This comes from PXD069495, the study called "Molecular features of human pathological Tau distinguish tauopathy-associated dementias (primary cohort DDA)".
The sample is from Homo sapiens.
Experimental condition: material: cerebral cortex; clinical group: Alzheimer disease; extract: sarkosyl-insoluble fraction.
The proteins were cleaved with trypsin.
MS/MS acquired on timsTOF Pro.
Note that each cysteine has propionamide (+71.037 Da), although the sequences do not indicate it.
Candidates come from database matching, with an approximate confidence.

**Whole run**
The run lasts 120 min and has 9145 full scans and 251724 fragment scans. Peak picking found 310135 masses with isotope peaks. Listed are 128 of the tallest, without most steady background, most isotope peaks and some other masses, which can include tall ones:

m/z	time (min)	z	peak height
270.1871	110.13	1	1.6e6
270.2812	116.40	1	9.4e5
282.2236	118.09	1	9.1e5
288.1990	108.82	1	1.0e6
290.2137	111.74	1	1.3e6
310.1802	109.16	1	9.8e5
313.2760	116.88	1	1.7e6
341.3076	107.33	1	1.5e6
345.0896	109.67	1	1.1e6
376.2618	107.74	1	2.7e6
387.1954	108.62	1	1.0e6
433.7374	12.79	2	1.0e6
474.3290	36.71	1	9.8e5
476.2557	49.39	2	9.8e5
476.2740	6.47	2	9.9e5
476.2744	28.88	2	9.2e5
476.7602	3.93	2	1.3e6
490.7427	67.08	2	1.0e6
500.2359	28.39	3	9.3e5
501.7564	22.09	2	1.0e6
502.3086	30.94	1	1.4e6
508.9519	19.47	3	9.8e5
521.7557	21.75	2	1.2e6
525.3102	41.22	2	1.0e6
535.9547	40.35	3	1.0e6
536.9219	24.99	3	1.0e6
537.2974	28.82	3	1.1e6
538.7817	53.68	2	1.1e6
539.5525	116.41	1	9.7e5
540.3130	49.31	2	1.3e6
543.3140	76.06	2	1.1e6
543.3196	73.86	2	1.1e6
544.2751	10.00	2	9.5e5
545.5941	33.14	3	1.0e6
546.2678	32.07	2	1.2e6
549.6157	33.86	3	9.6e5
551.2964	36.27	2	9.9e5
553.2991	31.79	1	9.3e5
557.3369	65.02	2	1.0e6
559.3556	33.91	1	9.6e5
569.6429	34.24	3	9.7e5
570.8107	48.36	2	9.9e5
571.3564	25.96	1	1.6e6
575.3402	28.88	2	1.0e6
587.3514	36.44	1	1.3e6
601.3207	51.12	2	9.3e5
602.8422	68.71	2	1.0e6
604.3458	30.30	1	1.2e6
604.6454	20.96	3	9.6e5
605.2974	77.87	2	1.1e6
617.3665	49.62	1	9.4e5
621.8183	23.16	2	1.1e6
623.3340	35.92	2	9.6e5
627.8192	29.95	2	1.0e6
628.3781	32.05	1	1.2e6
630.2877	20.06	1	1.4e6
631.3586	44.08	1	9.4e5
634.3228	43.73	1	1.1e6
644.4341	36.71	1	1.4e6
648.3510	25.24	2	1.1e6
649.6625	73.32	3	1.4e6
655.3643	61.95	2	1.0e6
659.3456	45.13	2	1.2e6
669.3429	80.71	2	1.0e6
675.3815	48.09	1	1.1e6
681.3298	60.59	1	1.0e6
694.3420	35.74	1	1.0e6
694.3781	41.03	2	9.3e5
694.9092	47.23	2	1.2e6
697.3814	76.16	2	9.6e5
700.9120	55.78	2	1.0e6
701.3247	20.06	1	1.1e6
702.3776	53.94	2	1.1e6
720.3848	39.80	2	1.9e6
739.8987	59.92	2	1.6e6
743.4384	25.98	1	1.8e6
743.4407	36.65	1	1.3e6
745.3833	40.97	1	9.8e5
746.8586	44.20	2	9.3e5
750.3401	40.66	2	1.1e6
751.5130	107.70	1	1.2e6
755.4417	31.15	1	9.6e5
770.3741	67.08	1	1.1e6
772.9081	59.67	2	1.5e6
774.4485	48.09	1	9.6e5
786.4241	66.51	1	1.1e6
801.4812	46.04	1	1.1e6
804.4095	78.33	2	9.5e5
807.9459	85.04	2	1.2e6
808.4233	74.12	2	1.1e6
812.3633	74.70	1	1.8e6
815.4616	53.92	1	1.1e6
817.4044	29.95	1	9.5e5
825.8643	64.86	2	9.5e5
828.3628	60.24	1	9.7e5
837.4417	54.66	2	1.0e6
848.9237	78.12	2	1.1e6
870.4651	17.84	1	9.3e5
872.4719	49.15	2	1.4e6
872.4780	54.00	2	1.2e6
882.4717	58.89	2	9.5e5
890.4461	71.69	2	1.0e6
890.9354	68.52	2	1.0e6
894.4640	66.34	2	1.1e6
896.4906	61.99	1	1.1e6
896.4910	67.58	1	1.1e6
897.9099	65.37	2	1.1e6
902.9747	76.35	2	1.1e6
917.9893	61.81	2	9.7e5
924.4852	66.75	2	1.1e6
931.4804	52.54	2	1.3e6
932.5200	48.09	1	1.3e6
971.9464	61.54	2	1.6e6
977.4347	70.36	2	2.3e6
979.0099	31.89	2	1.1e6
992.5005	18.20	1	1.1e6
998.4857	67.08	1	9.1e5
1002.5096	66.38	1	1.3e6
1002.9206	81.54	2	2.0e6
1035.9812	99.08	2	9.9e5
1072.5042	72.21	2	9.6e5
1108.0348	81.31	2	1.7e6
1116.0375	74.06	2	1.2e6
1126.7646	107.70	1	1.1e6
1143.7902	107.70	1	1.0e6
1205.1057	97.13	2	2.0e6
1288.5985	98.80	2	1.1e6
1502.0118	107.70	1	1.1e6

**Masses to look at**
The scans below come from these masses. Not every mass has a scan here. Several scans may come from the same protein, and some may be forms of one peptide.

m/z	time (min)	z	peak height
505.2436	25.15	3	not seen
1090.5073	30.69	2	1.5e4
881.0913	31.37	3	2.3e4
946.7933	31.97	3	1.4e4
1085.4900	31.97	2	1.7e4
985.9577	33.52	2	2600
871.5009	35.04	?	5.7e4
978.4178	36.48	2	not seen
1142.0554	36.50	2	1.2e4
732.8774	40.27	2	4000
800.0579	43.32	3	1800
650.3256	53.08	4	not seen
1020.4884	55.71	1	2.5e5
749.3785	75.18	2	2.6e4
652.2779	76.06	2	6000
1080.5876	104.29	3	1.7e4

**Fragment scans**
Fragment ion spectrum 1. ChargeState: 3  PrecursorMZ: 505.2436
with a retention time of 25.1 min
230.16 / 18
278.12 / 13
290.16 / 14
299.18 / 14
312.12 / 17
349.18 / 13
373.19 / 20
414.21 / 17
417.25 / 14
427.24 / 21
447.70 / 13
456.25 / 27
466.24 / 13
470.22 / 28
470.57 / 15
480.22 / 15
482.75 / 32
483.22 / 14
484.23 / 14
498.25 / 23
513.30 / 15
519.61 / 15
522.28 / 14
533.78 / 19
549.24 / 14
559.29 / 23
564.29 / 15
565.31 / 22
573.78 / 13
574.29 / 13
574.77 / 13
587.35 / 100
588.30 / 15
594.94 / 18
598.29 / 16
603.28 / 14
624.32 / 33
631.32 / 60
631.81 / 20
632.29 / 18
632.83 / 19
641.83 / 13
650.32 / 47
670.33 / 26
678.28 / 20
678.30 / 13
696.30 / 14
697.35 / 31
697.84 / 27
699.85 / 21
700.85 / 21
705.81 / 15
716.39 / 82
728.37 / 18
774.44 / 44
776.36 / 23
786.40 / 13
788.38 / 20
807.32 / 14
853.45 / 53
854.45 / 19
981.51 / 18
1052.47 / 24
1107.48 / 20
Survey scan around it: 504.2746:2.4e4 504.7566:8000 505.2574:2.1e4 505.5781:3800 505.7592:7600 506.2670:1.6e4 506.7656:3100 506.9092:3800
Peptide: CGAETQHEGLELR
How sure: near certain, 99%
Source protein: Guanine nucleotide-exchange factor SEC12 (PREB, Q9HCU5)
Peak identities: {"587.35": "y5", "716.39": "y6", "853.45": "y7", "482.75": "y8-NH3 2+", "670.33": "y12 2+", "427.24": "y7 2+", "632.83": "y11-H2O 2+", "981.51": "y8", "513.30": "y4-NH3", "549.24": "b10 2+", "417.25": "y3", "641.83": "y11 2+"}

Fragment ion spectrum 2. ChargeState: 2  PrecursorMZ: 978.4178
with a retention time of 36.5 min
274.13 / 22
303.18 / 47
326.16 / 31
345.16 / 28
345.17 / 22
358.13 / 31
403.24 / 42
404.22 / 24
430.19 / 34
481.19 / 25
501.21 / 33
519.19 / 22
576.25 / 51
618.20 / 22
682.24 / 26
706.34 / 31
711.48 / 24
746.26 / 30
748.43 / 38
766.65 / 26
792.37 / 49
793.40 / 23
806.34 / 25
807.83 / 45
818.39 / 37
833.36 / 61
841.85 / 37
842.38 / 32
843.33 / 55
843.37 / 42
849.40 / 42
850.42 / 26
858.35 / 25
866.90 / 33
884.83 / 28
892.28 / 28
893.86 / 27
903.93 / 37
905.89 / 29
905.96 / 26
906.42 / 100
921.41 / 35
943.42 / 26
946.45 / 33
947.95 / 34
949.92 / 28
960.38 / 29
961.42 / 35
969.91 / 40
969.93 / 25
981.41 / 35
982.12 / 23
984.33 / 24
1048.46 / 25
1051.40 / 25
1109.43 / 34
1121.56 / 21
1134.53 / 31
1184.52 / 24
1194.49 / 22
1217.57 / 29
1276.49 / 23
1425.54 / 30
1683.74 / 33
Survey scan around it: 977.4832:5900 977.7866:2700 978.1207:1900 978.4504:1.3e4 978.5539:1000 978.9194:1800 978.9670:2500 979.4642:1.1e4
Peptide: CVACECDLGGSSSGAEVR
How sure: very likely, 90%
Source protein: LIM domain only protein 7 (LMO7, Q8WWI1)
Peak identities: {"906.42": "y10", "792.37": "y8", "849.40": "y9", "403.24": "y3", "969.91": "prec-NH3 2+", "841.85": "y16 2+", "1134.53": "y12", "1425.54": "b13", "345.16": "b3", "806.34": "y15 2+", "274.13": "b2"}

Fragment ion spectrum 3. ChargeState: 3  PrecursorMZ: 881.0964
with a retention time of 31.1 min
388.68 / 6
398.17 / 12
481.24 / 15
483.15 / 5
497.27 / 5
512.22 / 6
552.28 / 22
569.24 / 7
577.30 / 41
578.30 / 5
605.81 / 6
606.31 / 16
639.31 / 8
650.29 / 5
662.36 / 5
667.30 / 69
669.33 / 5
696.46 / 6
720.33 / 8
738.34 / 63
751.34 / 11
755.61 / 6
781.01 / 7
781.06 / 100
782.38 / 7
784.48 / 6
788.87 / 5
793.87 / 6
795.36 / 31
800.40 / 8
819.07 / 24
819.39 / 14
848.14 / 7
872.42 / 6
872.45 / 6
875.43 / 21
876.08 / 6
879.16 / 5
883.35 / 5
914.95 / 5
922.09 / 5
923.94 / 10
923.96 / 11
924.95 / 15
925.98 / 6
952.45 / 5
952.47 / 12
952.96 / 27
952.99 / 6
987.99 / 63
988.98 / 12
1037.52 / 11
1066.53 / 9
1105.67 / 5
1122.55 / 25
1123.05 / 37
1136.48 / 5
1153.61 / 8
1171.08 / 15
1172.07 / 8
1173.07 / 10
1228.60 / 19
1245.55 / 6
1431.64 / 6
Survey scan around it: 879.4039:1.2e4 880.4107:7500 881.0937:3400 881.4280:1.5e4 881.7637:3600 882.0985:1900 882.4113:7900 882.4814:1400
Peptide: GEGGPP[+15.9949]GVAGPP[+15.9949]GGSGPAGP[+15.9949]P[+15.9949]GPQGVKGER
How sure: long shot, 20%
Close rivals: GEGGPP[+15.9949]GVAGPP[+15.9949]GGSGPAGPP[+15.9949]GP[+15.9949]QGVKGER (long shot, 20%)
Too few site-determining ions to place the modification firmly.
Source protein: Collagen alpha-1(III) chain (COL3A1, P02461), if the peptide is right
Peak identities, assuming the first: {"667.30": "b8", "987.99": "y22 2+", "738.34": "b9", "577.30": "y11 2+", "1123.05": "y25 2+ isotope", "795.36": "b10", "952.96": "y21 2+ isotope", "1122.55": "y25 2+", "819.07": "y28 3+", "552.28": "P[+15.9949]GPQGV internal", "875.43": "y19 2+", "1171.08": "y26 2+", "952.47": "y21 2+", "398.17": "b5", "923.96": "y20 2+", "1037.52": "y23 2+", "720.33": "b9-H2O", "1153.61": "y11", "639.31": "a8", "1245.55": "b16-H2O", "605.81": "y12 2+", "1431.64": "b18", "914.95": "y20-H2O 2+"}

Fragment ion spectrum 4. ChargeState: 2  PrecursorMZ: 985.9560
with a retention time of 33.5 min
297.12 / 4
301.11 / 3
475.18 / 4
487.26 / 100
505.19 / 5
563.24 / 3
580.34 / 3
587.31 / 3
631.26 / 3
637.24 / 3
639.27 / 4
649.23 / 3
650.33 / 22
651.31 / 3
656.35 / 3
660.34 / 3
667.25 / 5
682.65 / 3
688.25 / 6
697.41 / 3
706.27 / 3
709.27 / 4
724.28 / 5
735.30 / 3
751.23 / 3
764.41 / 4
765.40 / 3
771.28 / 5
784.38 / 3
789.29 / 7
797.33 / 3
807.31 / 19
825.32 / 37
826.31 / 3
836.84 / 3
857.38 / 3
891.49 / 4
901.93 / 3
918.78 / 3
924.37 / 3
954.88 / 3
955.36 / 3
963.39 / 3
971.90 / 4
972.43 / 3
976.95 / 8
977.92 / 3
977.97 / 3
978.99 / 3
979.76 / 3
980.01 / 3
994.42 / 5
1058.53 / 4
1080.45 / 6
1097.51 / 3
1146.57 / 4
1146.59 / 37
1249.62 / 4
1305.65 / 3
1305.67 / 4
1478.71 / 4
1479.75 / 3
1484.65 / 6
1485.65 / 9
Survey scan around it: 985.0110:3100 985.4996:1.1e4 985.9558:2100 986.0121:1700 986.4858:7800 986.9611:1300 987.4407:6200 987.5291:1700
Peptide: SGSSSSSSGTPASQLYPQSR
How sure: very likely, 90%
Source protein: Kinesin-like protein KIF3B (KIF3B, O15066)
Peak identities: {"487.26": "y4", "825.32": "b10", "1146.59": "y10", "650.33": "y5", "807.31": "b10-H2O", "1485.65": "b16 isotope", "976.95": "prec-H2O 2+", "1484.65": "b16", "1080.45": "b13", "724.28": "b9", "667.25": "b8", "475.18": "b6-H2O", "706.27": "b9-H2O", "301.11": "b4-H2O", "660.34": "PASQLY internal", "797.33": "a10"}

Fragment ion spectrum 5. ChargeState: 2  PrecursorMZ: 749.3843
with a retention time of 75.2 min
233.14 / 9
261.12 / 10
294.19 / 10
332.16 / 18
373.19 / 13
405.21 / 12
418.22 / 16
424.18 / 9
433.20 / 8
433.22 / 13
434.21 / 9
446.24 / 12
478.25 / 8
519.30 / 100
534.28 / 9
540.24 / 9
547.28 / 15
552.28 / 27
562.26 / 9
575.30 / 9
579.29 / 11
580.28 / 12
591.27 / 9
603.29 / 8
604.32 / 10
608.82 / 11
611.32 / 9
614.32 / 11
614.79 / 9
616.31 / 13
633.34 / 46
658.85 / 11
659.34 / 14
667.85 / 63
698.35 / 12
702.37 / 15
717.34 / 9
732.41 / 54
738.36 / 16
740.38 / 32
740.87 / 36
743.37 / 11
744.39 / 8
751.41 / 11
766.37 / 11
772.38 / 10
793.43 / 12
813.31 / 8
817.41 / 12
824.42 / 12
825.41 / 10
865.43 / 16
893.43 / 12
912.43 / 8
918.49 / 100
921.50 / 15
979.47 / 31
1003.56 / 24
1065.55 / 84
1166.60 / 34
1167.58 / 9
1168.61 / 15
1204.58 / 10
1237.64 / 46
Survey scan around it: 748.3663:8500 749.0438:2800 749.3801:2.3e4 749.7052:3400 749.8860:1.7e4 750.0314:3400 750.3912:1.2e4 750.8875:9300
Peptide: YPATFWVNPQFK
How sure: near certain, 99%
Source protein: Calpain-1 catalytic subunit (CAPN1, P07384)
Peak identities: {"519.30": "y4", "918.49": "y7", "1065.55": "y8", "667.85": "y11 2+", "732.41": "y6", "1237.64": "y10", "633.34": "y5", "740.87": "prec-NH3 2+", "1166.60": "y9", "740.38": "prec-H2O 2+", "979.47": "b8", "552.28": "a5", "332.16": "b3", "865.43": "b7", "738.36": "a6", "659.34": "y11-NH3 2+", "373.19": "PQF internal", "616.31": "y5-NH3", "580.28": "b5", "405.21": "y3-NH3", "658.85": "y11-H2O 2+", "766.37": "b6", "1204.58": "b10", "294.19": "y2", "261.12": "b2", "562.26": "b5-H2O", "534.28": "TFWV internal", "433.20": "b4"}

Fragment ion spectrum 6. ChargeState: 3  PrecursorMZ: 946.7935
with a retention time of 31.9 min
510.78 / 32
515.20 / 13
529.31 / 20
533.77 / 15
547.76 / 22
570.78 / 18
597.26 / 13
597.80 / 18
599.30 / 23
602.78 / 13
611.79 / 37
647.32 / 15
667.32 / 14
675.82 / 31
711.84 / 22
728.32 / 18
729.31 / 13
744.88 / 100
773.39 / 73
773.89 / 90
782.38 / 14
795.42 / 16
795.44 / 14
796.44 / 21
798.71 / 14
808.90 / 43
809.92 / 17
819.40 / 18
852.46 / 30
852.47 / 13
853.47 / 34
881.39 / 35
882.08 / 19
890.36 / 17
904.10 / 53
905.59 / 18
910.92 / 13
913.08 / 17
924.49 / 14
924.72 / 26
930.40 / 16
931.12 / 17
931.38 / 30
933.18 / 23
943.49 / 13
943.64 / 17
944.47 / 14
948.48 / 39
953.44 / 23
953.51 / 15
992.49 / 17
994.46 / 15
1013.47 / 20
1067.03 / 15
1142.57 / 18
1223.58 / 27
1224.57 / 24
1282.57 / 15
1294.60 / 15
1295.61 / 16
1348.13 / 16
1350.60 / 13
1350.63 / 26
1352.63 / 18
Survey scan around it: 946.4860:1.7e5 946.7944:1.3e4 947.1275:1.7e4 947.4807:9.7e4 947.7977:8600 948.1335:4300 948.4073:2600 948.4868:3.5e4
Peptide: GAP[+15.9949]GEKGEGGPP[+15.9949]GVAGPP[+15.9949]GGSGPAGPP[+15.9949]GPQGVK
How sure: long shot, 30%
Source protein: Collagen alpha-1(III) chain (COL3A1, P02461), if the peptide is right
Peak identities: {"744.88": "y17 2+", "773.89": "y18 2+ isotope", "773.39": "y18 2+", "808.90": "y19 2+", "611.79": "b14 2+", "881.39": "b21 2+", "510.78": "y11 2+", "675.82": "b16 2+", "852.46": "y9", "1350.63": "b16", "953.44": "b11", "1013.47": "b25-H2O 2+", "647.32": "b15 2+", "795.44": "y8", "943.49": "y22 2+", "602.78": "b14-H2O 2+"}

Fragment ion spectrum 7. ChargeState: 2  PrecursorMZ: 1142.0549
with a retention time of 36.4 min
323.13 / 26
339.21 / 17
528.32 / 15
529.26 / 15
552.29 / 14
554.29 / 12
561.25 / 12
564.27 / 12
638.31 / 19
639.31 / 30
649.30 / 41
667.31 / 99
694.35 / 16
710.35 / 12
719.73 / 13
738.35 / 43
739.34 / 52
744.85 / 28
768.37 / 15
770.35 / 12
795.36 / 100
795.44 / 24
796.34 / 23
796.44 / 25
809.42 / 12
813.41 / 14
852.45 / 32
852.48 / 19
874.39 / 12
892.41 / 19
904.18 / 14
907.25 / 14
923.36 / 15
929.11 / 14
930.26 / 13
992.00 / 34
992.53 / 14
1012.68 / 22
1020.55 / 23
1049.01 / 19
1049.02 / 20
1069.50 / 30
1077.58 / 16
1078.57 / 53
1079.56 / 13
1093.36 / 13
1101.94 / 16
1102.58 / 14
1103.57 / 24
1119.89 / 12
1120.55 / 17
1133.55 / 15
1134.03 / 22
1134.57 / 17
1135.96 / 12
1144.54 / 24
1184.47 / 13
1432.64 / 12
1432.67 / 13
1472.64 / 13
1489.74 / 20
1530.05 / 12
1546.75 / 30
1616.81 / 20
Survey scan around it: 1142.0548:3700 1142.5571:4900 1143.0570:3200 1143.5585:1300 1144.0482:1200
Peptide: GEGGPP[+15.9949]GVAGPP[+15.9949]GGSGPAGPP[+15.9949]GPQGVK
How sure: long shot, 35%
Source protein: Collagen alpha-1(III) chain (COL3A1, P02461), if the peptide is right
Peak identities: {"795.36": "b10", "667.31": "b8", "738.35": "b9", "649.30": "b8-H2O", "992.00": "y23 2+", "852.45": "y9", "639.31": "a8", "796.44": "y8 isotope", "795.44": "y8", "1020.55": "y11", "1616.81": "y19", "1049.02": "y25 2+", "1077.58": "y12", "528.32": "y5", "1133.55": "prec-NH3 2+", "710.35": "a9"}

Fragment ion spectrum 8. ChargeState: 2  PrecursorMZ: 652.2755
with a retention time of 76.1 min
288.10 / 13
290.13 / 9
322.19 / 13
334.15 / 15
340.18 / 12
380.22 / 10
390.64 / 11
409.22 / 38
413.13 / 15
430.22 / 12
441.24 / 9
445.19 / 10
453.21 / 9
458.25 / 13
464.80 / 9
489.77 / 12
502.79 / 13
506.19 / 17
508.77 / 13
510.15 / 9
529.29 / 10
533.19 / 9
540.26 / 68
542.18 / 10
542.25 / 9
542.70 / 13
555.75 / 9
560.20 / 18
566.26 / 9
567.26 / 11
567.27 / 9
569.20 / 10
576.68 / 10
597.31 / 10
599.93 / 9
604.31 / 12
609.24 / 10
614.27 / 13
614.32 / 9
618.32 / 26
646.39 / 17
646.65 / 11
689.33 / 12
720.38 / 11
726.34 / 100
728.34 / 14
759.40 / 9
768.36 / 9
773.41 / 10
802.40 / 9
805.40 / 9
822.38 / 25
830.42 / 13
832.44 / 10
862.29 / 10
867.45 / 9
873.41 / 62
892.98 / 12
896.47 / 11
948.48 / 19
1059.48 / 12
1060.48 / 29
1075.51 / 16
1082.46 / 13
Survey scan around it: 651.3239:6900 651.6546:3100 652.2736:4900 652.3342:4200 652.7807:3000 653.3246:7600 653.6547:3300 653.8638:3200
Peptide: EDGEFWMSFR
How sure: near certain, 99%
Source protein: Calpain-1 catalytic subunit (CAPN1, P07384)
Peak identities: {"726.34": "y5", "540.26": "y4", "873.41": "y6", "409.22": "y3", "560.20": "b5-H2O", "413.13": "b4-H2O", "322.19": "y2", "1059.48": "y8"}

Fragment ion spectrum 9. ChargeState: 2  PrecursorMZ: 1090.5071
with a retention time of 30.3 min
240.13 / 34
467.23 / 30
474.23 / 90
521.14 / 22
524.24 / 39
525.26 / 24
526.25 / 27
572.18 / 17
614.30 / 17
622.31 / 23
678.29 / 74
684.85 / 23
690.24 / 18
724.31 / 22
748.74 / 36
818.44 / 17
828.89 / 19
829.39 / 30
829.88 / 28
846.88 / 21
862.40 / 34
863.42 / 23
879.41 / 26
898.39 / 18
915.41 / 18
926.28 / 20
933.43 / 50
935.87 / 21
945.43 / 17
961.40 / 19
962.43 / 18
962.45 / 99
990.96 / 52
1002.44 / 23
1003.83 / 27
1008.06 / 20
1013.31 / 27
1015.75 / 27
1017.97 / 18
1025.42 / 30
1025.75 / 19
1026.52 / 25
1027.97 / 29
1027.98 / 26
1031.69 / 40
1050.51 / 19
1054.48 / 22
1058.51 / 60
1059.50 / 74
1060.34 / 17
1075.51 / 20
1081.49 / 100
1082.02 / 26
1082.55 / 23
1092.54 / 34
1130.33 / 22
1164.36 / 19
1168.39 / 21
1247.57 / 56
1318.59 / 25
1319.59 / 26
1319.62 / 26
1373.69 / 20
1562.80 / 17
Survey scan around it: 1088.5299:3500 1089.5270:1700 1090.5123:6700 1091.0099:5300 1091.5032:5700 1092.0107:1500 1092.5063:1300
Peptide: GAAGPP[+15.9949]GPP[+15.9949]GAAGTP[+15.9949]GLQGM[+15.9949]P[+15.9949]GER
How sure: long shot, 35%
Source protein: Collagen alpha-1(III) chain (COL3A1, P02461), if the peptide is right
Peak identities: {"1081.49": "prec-H2O 2+", "962.45": "y20 2+", "474.23": "y4", "678.29": "y6", "1058.51": "prec-CH4SO 2+", "1247.57": "y12", "990.96": "y21 2+", "933.43": "b12", "524.24": "b7", "862.40": "b11", "829.39": "y17 2+ isotope", "467.23": "b6", "1319.59": "y13 isotope", "1318.59": "y13", "828.89": "y17 2+", "1017.97": "y22-NH3 2+"}

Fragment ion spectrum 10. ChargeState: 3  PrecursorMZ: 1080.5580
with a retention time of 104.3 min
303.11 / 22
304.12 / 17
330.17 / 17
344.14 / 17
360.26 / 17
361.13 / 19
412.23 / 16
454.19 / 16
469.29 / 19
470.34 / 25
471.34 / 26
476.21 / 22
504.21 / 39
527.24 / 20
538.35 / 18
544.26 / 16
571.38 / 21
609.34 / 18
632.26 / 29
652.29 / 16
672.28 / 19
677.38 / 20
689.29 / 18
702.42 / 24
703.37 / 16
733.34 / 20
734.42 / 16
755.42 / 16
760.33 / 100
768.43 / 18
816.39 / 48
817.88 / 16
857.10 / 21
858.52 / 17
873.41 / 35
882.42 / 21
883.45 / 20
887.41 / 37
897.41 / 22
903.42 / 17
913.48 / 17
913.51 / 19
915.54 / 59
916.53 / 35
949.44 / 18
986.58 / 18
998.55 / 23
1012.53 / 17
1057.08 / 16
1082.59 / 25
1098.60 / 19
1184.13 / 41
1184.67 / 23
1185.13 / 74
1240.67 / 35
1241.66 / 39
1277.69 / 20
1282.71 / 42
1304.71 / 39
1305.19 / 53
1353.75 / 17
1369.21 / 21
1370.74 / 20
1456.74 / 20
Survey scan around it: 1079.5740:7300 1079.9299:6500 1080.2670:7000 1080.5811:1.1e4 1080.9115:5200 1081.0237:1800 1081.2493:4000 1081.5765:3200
Peptide: TDICQGALGDCWLLAAIASLTLNDTLLHR
How sure: very likely, 90%
Source protein: Calpain-1 catalytic subunit (CAPN1, P07384)
Peak identities: {"760.33": "b7", "1282.71": "y11", "1184.13": "y21 2+", "504.21": "b4", "1304.71": "y24 2+", "1240.67": "y22 2+", "873.41": "b8", "632.26": "b5", "1082.59": "y9", "677.38": "y12 2+", "538.35": "y4", "689.29": "b6", "330.17": "b3", "1353.75": "y12"}
Likely also present: SENVQDLLLLDVTPLSLGIETAGGVMTPLIK/3 at m/z 1079.60, with y6 702.42, y8 858.52, y9 915.54, y10 986.58, b9 1012.53

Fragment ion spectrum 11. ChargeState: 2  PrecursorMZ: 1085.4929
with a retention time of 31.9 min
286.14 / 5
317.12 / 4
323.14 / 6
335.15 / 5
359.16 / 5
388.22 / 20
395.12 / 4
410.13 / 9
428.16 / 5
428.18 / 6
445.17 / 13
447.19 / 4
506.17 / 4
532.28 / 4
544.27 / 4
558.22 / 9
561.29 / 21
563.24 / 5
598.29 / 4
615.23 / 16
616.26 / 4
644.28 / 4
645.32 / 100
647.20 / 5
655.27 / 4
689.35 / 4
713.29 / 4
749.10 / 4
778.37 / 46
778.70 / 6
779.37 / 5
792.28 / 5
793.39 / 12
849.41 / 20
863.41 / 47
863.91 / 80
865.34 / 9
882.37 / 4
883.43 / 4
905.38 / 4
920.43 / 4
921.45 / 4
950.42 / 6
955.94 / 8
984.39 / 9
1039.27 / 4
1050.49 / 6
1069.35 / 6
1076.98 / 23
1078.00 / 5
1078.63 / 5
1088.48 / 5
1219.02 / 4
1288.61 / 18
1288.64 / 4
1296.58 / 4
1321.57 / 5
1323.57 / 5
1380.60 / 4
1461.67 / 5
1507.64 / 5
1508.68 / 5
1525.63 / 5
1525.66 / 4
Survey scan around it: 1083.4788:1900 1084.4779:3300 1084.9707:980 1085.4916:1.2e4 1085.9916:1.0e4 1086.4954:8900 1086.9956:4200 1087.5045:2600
Peptide: GSDGQP[+15.9949]GPP[+15.9949]GPP[+15.9949]GTAGFP[+15.9949]GSP[+15.9949]GAK
How sure: long shot, 35%
Source protein: Collagen alpha-1(III) chain (COL3A1, P02461), if the peptide is right
Peak identities: {"645.32": "y7", "863.91": "y19 2+ isotope", "863.41": "y19 2+", "778.37": "y17 2+", "1076.98": "prec-NH3 2+", "388.22": "y4", "849.41": "y9", "1288.61": "y14", "615.23": "b7", "445.17": "b5", "865.34": "b10-NH3", "558.22": "b6", "955.94": "y21 2+", "1321.57": "b15", "1507.64": "b17-H2O", "882.37": "b10", "532.28": "y6", "920.43": "y10", "1525.66": "b17"}

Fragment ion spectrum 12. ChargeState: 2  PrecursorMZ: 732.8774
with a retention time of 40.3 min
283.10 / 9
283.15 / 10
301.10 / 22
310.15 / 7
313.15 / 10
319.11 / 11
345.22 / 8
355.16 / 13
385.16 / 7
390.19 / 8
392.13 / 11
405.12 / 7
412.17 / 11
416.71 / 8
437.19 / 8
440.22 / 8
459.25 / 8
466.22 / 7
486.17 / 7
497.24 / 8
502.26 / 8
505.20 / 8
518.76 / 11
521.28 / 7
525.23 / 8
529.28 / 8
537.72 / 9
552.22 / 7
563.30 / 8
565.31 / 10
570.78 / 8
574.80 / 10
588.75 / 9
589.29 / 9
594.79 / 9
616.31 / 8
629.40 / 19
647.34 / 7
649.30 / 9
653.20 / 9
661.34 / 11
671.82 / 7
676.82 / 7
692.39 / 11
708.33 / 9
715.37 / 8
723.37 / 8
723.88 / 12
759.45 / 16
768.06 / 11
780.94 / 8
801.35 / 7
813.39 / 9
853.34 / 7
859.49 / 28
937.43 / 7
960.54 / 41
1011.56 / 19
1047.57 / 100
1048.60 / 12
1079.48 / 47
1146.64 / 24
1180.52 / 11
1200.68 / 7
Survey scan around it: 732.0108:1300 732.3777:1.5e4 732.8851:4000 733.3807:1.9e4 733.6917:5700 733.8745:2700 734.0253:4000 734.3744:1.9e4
Peptide: GSCVSTTEGIQLAK
How sure: very likely, 90%
Source protein: Rho-related BTB domain-containing protein 3 (RHOBTB3, O94955)
Peak identities: {"1047.57": "y10", "960.54": "y9", "859.49": "y8", "1146.64": "y11", "301.10": "b3-H2O", "629.40": "y6", "319.11": "b3", "565.31": "y11-NH3 2+"}

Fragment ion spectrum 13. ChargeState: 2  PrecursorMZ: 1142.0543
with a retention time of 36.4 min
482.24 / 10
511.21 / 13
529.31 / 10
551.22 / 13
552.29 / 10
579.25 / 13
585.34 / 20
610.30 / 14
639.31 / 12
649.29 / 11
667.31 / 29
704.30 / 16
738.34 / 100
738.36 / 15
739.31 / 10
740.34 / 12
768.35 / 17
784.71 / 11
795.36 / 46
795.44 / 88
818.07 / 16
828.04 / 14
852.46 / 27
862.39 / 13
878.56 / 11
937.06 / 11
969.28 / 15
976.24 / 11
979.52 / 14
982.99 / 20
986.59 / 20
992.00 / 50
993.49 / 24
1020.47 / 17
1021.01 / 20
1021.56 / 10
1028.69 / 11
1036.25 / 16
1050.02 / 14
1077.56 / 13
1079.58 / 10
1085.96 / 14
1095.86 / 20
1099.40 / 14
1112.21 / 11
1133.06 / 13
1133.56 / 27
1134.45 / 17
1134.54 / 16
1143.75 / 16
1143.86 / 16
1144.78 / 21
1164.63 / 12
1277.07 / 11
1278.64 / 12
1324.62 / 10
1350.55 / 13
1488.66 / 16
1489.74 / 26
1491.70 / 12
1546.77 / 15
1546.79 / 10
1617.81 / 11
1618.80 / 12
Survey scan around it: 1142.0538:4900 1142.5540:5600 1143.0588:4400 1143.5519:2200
Peptide: GEGGPP[+15.9949]GVAGPP[+15.9949]GGSGPAGPP[+15.9949]GPQGVK
How sure: long shot, 30%
Source protein: Collagen alpha-1(III) chain (COL3A1, P02461), if the peptide is right
Peak identities: {"738.34": "b9", "795.44": "y8", "992.00": "y23 2+", "795.36": "b10", "667.31": "b8", "1133.56": "prec-NH3 2+", "852.46": "y9", "585.34": "y6", "982.99": "y23-H2O 2+", "1488.66": "b19", "511.21": "b6", "1133.06": "prec-H2O 2+", "1077.56": "y12", "639.31": "a8", "1278.64": "y15", "649.29": "b8-H2O"}

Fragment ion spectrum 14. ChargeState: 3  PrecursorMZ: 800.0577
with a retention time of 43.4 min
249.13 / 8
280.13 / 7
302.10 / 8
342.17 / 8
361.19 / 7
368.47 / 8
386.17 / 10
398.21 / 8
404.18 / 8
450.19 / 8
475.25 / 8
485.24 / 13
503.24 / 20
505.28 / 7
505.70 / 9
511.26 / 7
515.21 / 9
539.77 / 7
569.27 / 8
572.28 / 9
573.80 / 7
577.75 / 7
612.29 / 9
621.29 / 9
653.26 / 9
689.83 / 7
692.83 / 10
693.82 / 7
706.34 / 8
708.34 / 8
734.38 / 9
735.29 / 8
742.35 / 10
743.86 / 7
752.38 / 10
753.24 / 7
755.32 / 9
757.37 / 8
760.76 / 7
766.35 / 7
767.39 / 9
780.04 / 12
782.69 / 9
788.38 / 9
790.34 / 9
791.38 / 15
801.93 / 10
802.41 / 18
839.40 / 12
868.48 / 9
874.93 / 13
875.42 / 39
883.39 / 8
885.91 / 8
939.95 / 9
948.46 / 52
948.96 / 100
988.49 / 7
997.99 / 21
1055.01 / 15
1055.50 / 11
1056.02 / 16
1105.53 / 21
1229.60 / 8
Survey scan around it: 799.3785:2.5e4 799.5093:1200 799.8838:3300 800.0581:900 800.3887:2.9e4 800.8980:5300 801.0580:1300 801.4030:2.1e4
Peptide: STTNVFACSDRPTVIYSSNHK
How sure: near certain, 99%
Source protein: DNA damage-binding protein 1 (DDB1, Q16531)
Peak identities: {"948.96": "b17-NH3 2+", "948.46": "y16 2+", "997.99": "y17 2+", "1105.53": "y19 2+", "503.24": "b5", "1055.01": "y18 2+", "485.24": "y4", "874.93": "y15 2+", "839.40": "y14 2+", "752.38": "y13 2+", "386.17": "b4-H2O", "572.28": "y5", "939.95": "y16-NH3 2+", "398.21": "y3", "404.18": "b4", "475.25": "a5", "361.19": "NVF internal", "743.86": "y13-NH3 2+"}

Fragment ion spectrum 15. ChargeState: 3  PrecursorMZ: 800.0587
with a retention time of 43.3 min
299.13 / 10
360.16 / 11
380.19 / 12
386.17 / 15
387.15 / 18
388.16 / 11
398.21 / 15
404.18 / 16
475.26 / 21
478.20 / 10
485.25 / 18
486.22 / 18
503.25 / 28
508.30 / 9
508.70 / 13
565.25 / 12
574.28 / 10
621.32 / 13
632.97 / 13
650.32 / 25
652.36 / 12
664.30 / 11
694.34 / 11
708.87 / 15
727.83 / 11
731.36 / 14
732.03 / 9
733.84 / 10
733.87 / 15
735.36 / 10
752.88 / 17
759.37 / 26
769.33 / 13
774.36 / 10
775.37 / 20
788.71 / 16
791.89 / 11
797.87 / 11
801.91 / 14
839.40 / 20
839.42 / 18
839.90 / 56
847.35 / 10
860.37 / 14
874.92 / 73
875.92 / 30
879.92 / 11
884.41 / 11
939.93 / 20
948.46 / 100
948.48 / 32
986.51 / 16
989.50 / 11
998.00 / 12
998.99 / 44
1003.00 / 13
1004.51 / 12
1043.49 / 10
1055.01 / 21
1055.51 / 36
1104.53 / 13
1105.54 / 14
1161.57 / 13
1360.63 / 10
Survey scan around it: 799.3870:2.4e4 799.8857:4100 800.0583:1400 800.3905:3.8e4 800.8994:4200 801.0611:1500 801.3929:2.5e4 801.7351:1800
Same precursor as scan 14 and at about the same time. Shared peaks include that scan's b5, y4, y14 2+, y15 2+, y16 2+, y17 2+, y18 2+ and y19 2+.
Peptide: STTNVFACSDRPTVIYSSNHK
How sure: very likely, 90%
Source protein: DNA damage-binding protein 1 (DDB1, Q16531)
Peak identities: {"948.46": "y16 2+", "874.92": "y15 2+", "1055.51": "y18 2+ isotope", "503.25": "b5", "650.32": "b6", "1055.01": "y18 2+", "839.40": "y14 2+", "939.93": "y16-NH3 2+", "486.22": "b5-NH3", "485.25": "y4", "387.15": "b4-NH3", "404.18": "b4", "386.17": "b4-H2O", "708.87": "y12 2+", "1105.54": "y19 2+", "998.00": "y17 2+", "989.50": "y17-NH3 2+"}

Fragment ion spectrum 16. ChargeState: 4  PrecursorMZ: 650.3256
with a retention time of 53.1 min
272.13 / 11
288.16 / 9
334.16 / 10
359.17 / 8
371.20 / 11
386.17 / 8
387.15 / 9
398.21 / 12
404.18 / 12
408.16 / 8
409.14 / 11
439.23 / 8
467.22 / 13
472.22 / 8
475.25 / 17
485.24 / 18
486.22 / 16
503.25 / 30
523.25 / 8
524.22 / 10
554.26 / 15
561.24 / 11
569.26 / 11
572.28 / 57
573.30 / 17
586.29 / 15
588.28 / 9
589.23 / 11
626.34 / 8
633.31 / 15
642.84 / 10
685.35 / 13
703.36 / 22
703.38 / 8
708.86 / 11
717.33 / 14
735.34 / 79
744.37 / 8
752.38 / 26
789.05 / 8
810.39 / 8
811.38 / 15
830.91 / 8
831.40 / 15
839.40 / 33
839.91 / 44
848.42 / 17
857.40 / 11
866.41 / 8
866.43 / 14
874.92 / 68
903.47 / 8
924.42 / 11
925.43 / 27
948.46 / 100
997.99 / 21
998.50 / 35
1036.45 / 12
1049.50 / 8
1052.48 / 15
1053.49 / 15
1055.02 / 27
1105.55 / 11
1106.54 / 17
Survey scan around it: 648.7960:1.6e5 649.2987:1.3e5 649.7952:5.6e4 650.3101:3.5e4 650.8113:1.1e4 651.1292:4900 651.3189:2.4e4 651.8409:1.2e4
Relative to scan 15, the neutral mass is about 200.12 Da heavier. Shared peaks include that scan's y4, y12 2+, y14 2+, y15 2+, y16 2+, y17 2+, y18 2+ and y19 2+. Moved by the same mass: that scan's b5 to 703.36 (b7 here).
Peptide: SLSTTNVFACSDRPTVIYSSNHK
How sure: near certain, 99%
Source protein: DNA damage-binding protein 1 (DDB1, Q16531)
Peak identities: {"948.46": "y16 2+", "735.34": "y6", "874.92": "y15 2+", "572.28": "y5", "839.91": "y14 2+ isotope", "998.50": "y17 2+ isotope", "839.40": "y14 2+", "1055.02": "y18 2+", "752.38": "y13 2+", "703.36": "b7", "997.99": "y17 2+", "485.24": "y4", "573.30": "y10 2+", "848.42": "y7", "554.26": "y5-H2O", "831.40": "y7-NH3", "586.29": "b6-H2O", "717.33": "y6-H2O", "685.35": "b7-H2O", "404.18": "STTN internal", "398.21": "y3", "708.86": "y12 2+", "1105.55": "y19 2+", "371.20": "b4-H2O", "642.84": "y11-NH3 2+", "288.16": "b3", "866.41": "y15-NH3 2+", "903.47": "b9-H2O", "830.91": "y14-NH3 2+", "359.17": "y6-H2O 2+"}

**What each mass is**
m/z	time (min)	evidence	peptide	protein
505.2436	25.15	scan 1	CGAETQHEGLELR	PREB
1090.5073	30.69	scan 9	GAAGPP[+15.9949]GPP[+15.9949]GAAGTP[+15.9949]GLQGM[+15.9949]P[+15.9949]GER (only a guess)	COL3A1, if the peptide is right
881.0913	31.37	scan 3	GEGGPP[+15.9949]GVAGPP[+15.9949]GGSGPAGP[+15.9949]P[+15.9949]GPQGVKGER (only a guess)	COL3A1, if the peptide is right
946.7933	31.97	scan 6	GAP[+15.9949]GEKGEGGPP[+15.9949]GVAGPP[+15.9949]GGSGPAGPP[+15.9949]GPQGVK (only a guess)	COL3A1, if the peptide is right
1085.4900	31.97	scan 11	GSDGQP[+15.9949]GPP[+15.9949]GPP[+15.9949]GTAGFP[+15.9949]GSP[+15.9949]GAK (only a guess)	COL3A1, if the peptide is right
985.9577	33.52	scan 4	SGSSSSSSGTPASQLYPQSR	KIF3B
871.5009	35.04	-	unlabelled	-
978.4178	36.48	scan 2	CVACECDLGGSSSGAEVR	LMO7
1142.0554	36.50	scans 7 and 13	GEGGPP[+15.9949]GVAGPP[+15.9949]GGSGPAGPP[+15.9949]GPQGVK (only a guess)	COL3A1, if the peptide is right
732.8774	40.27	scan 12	GSCVSTTEGIQLAK	RHOBTB3
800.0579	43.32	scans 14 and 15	STTNVFACSDRPTVIYSSNHK	DDB1
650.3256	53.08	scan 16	SLSTTNVFACSDRPTVIYSSNHK	DDB1
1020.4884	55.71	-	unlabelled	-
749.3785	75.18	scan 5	YPATFWVNPQFK	CAPN1
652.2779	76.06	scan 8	EDGEFWMSFR	CAPN1
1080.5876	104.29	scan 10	TDICQGALGDCWLLAAIASLTLNDTLLHR	CAPN1

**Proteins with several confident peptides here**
- Scans 5, 8 and 10: 3 peptides of Calpain-1 catalytic subunit (CAPN1, P07384). These scans cover residues 105-133, 330-339 and 387-398 of its 714 residues.
- Scans 14, 15 and 16: 2 peptides of DNA damage-binding protein 1 (DDB1, Q16531). These scans cover residues 643-665 of its 1140 residues.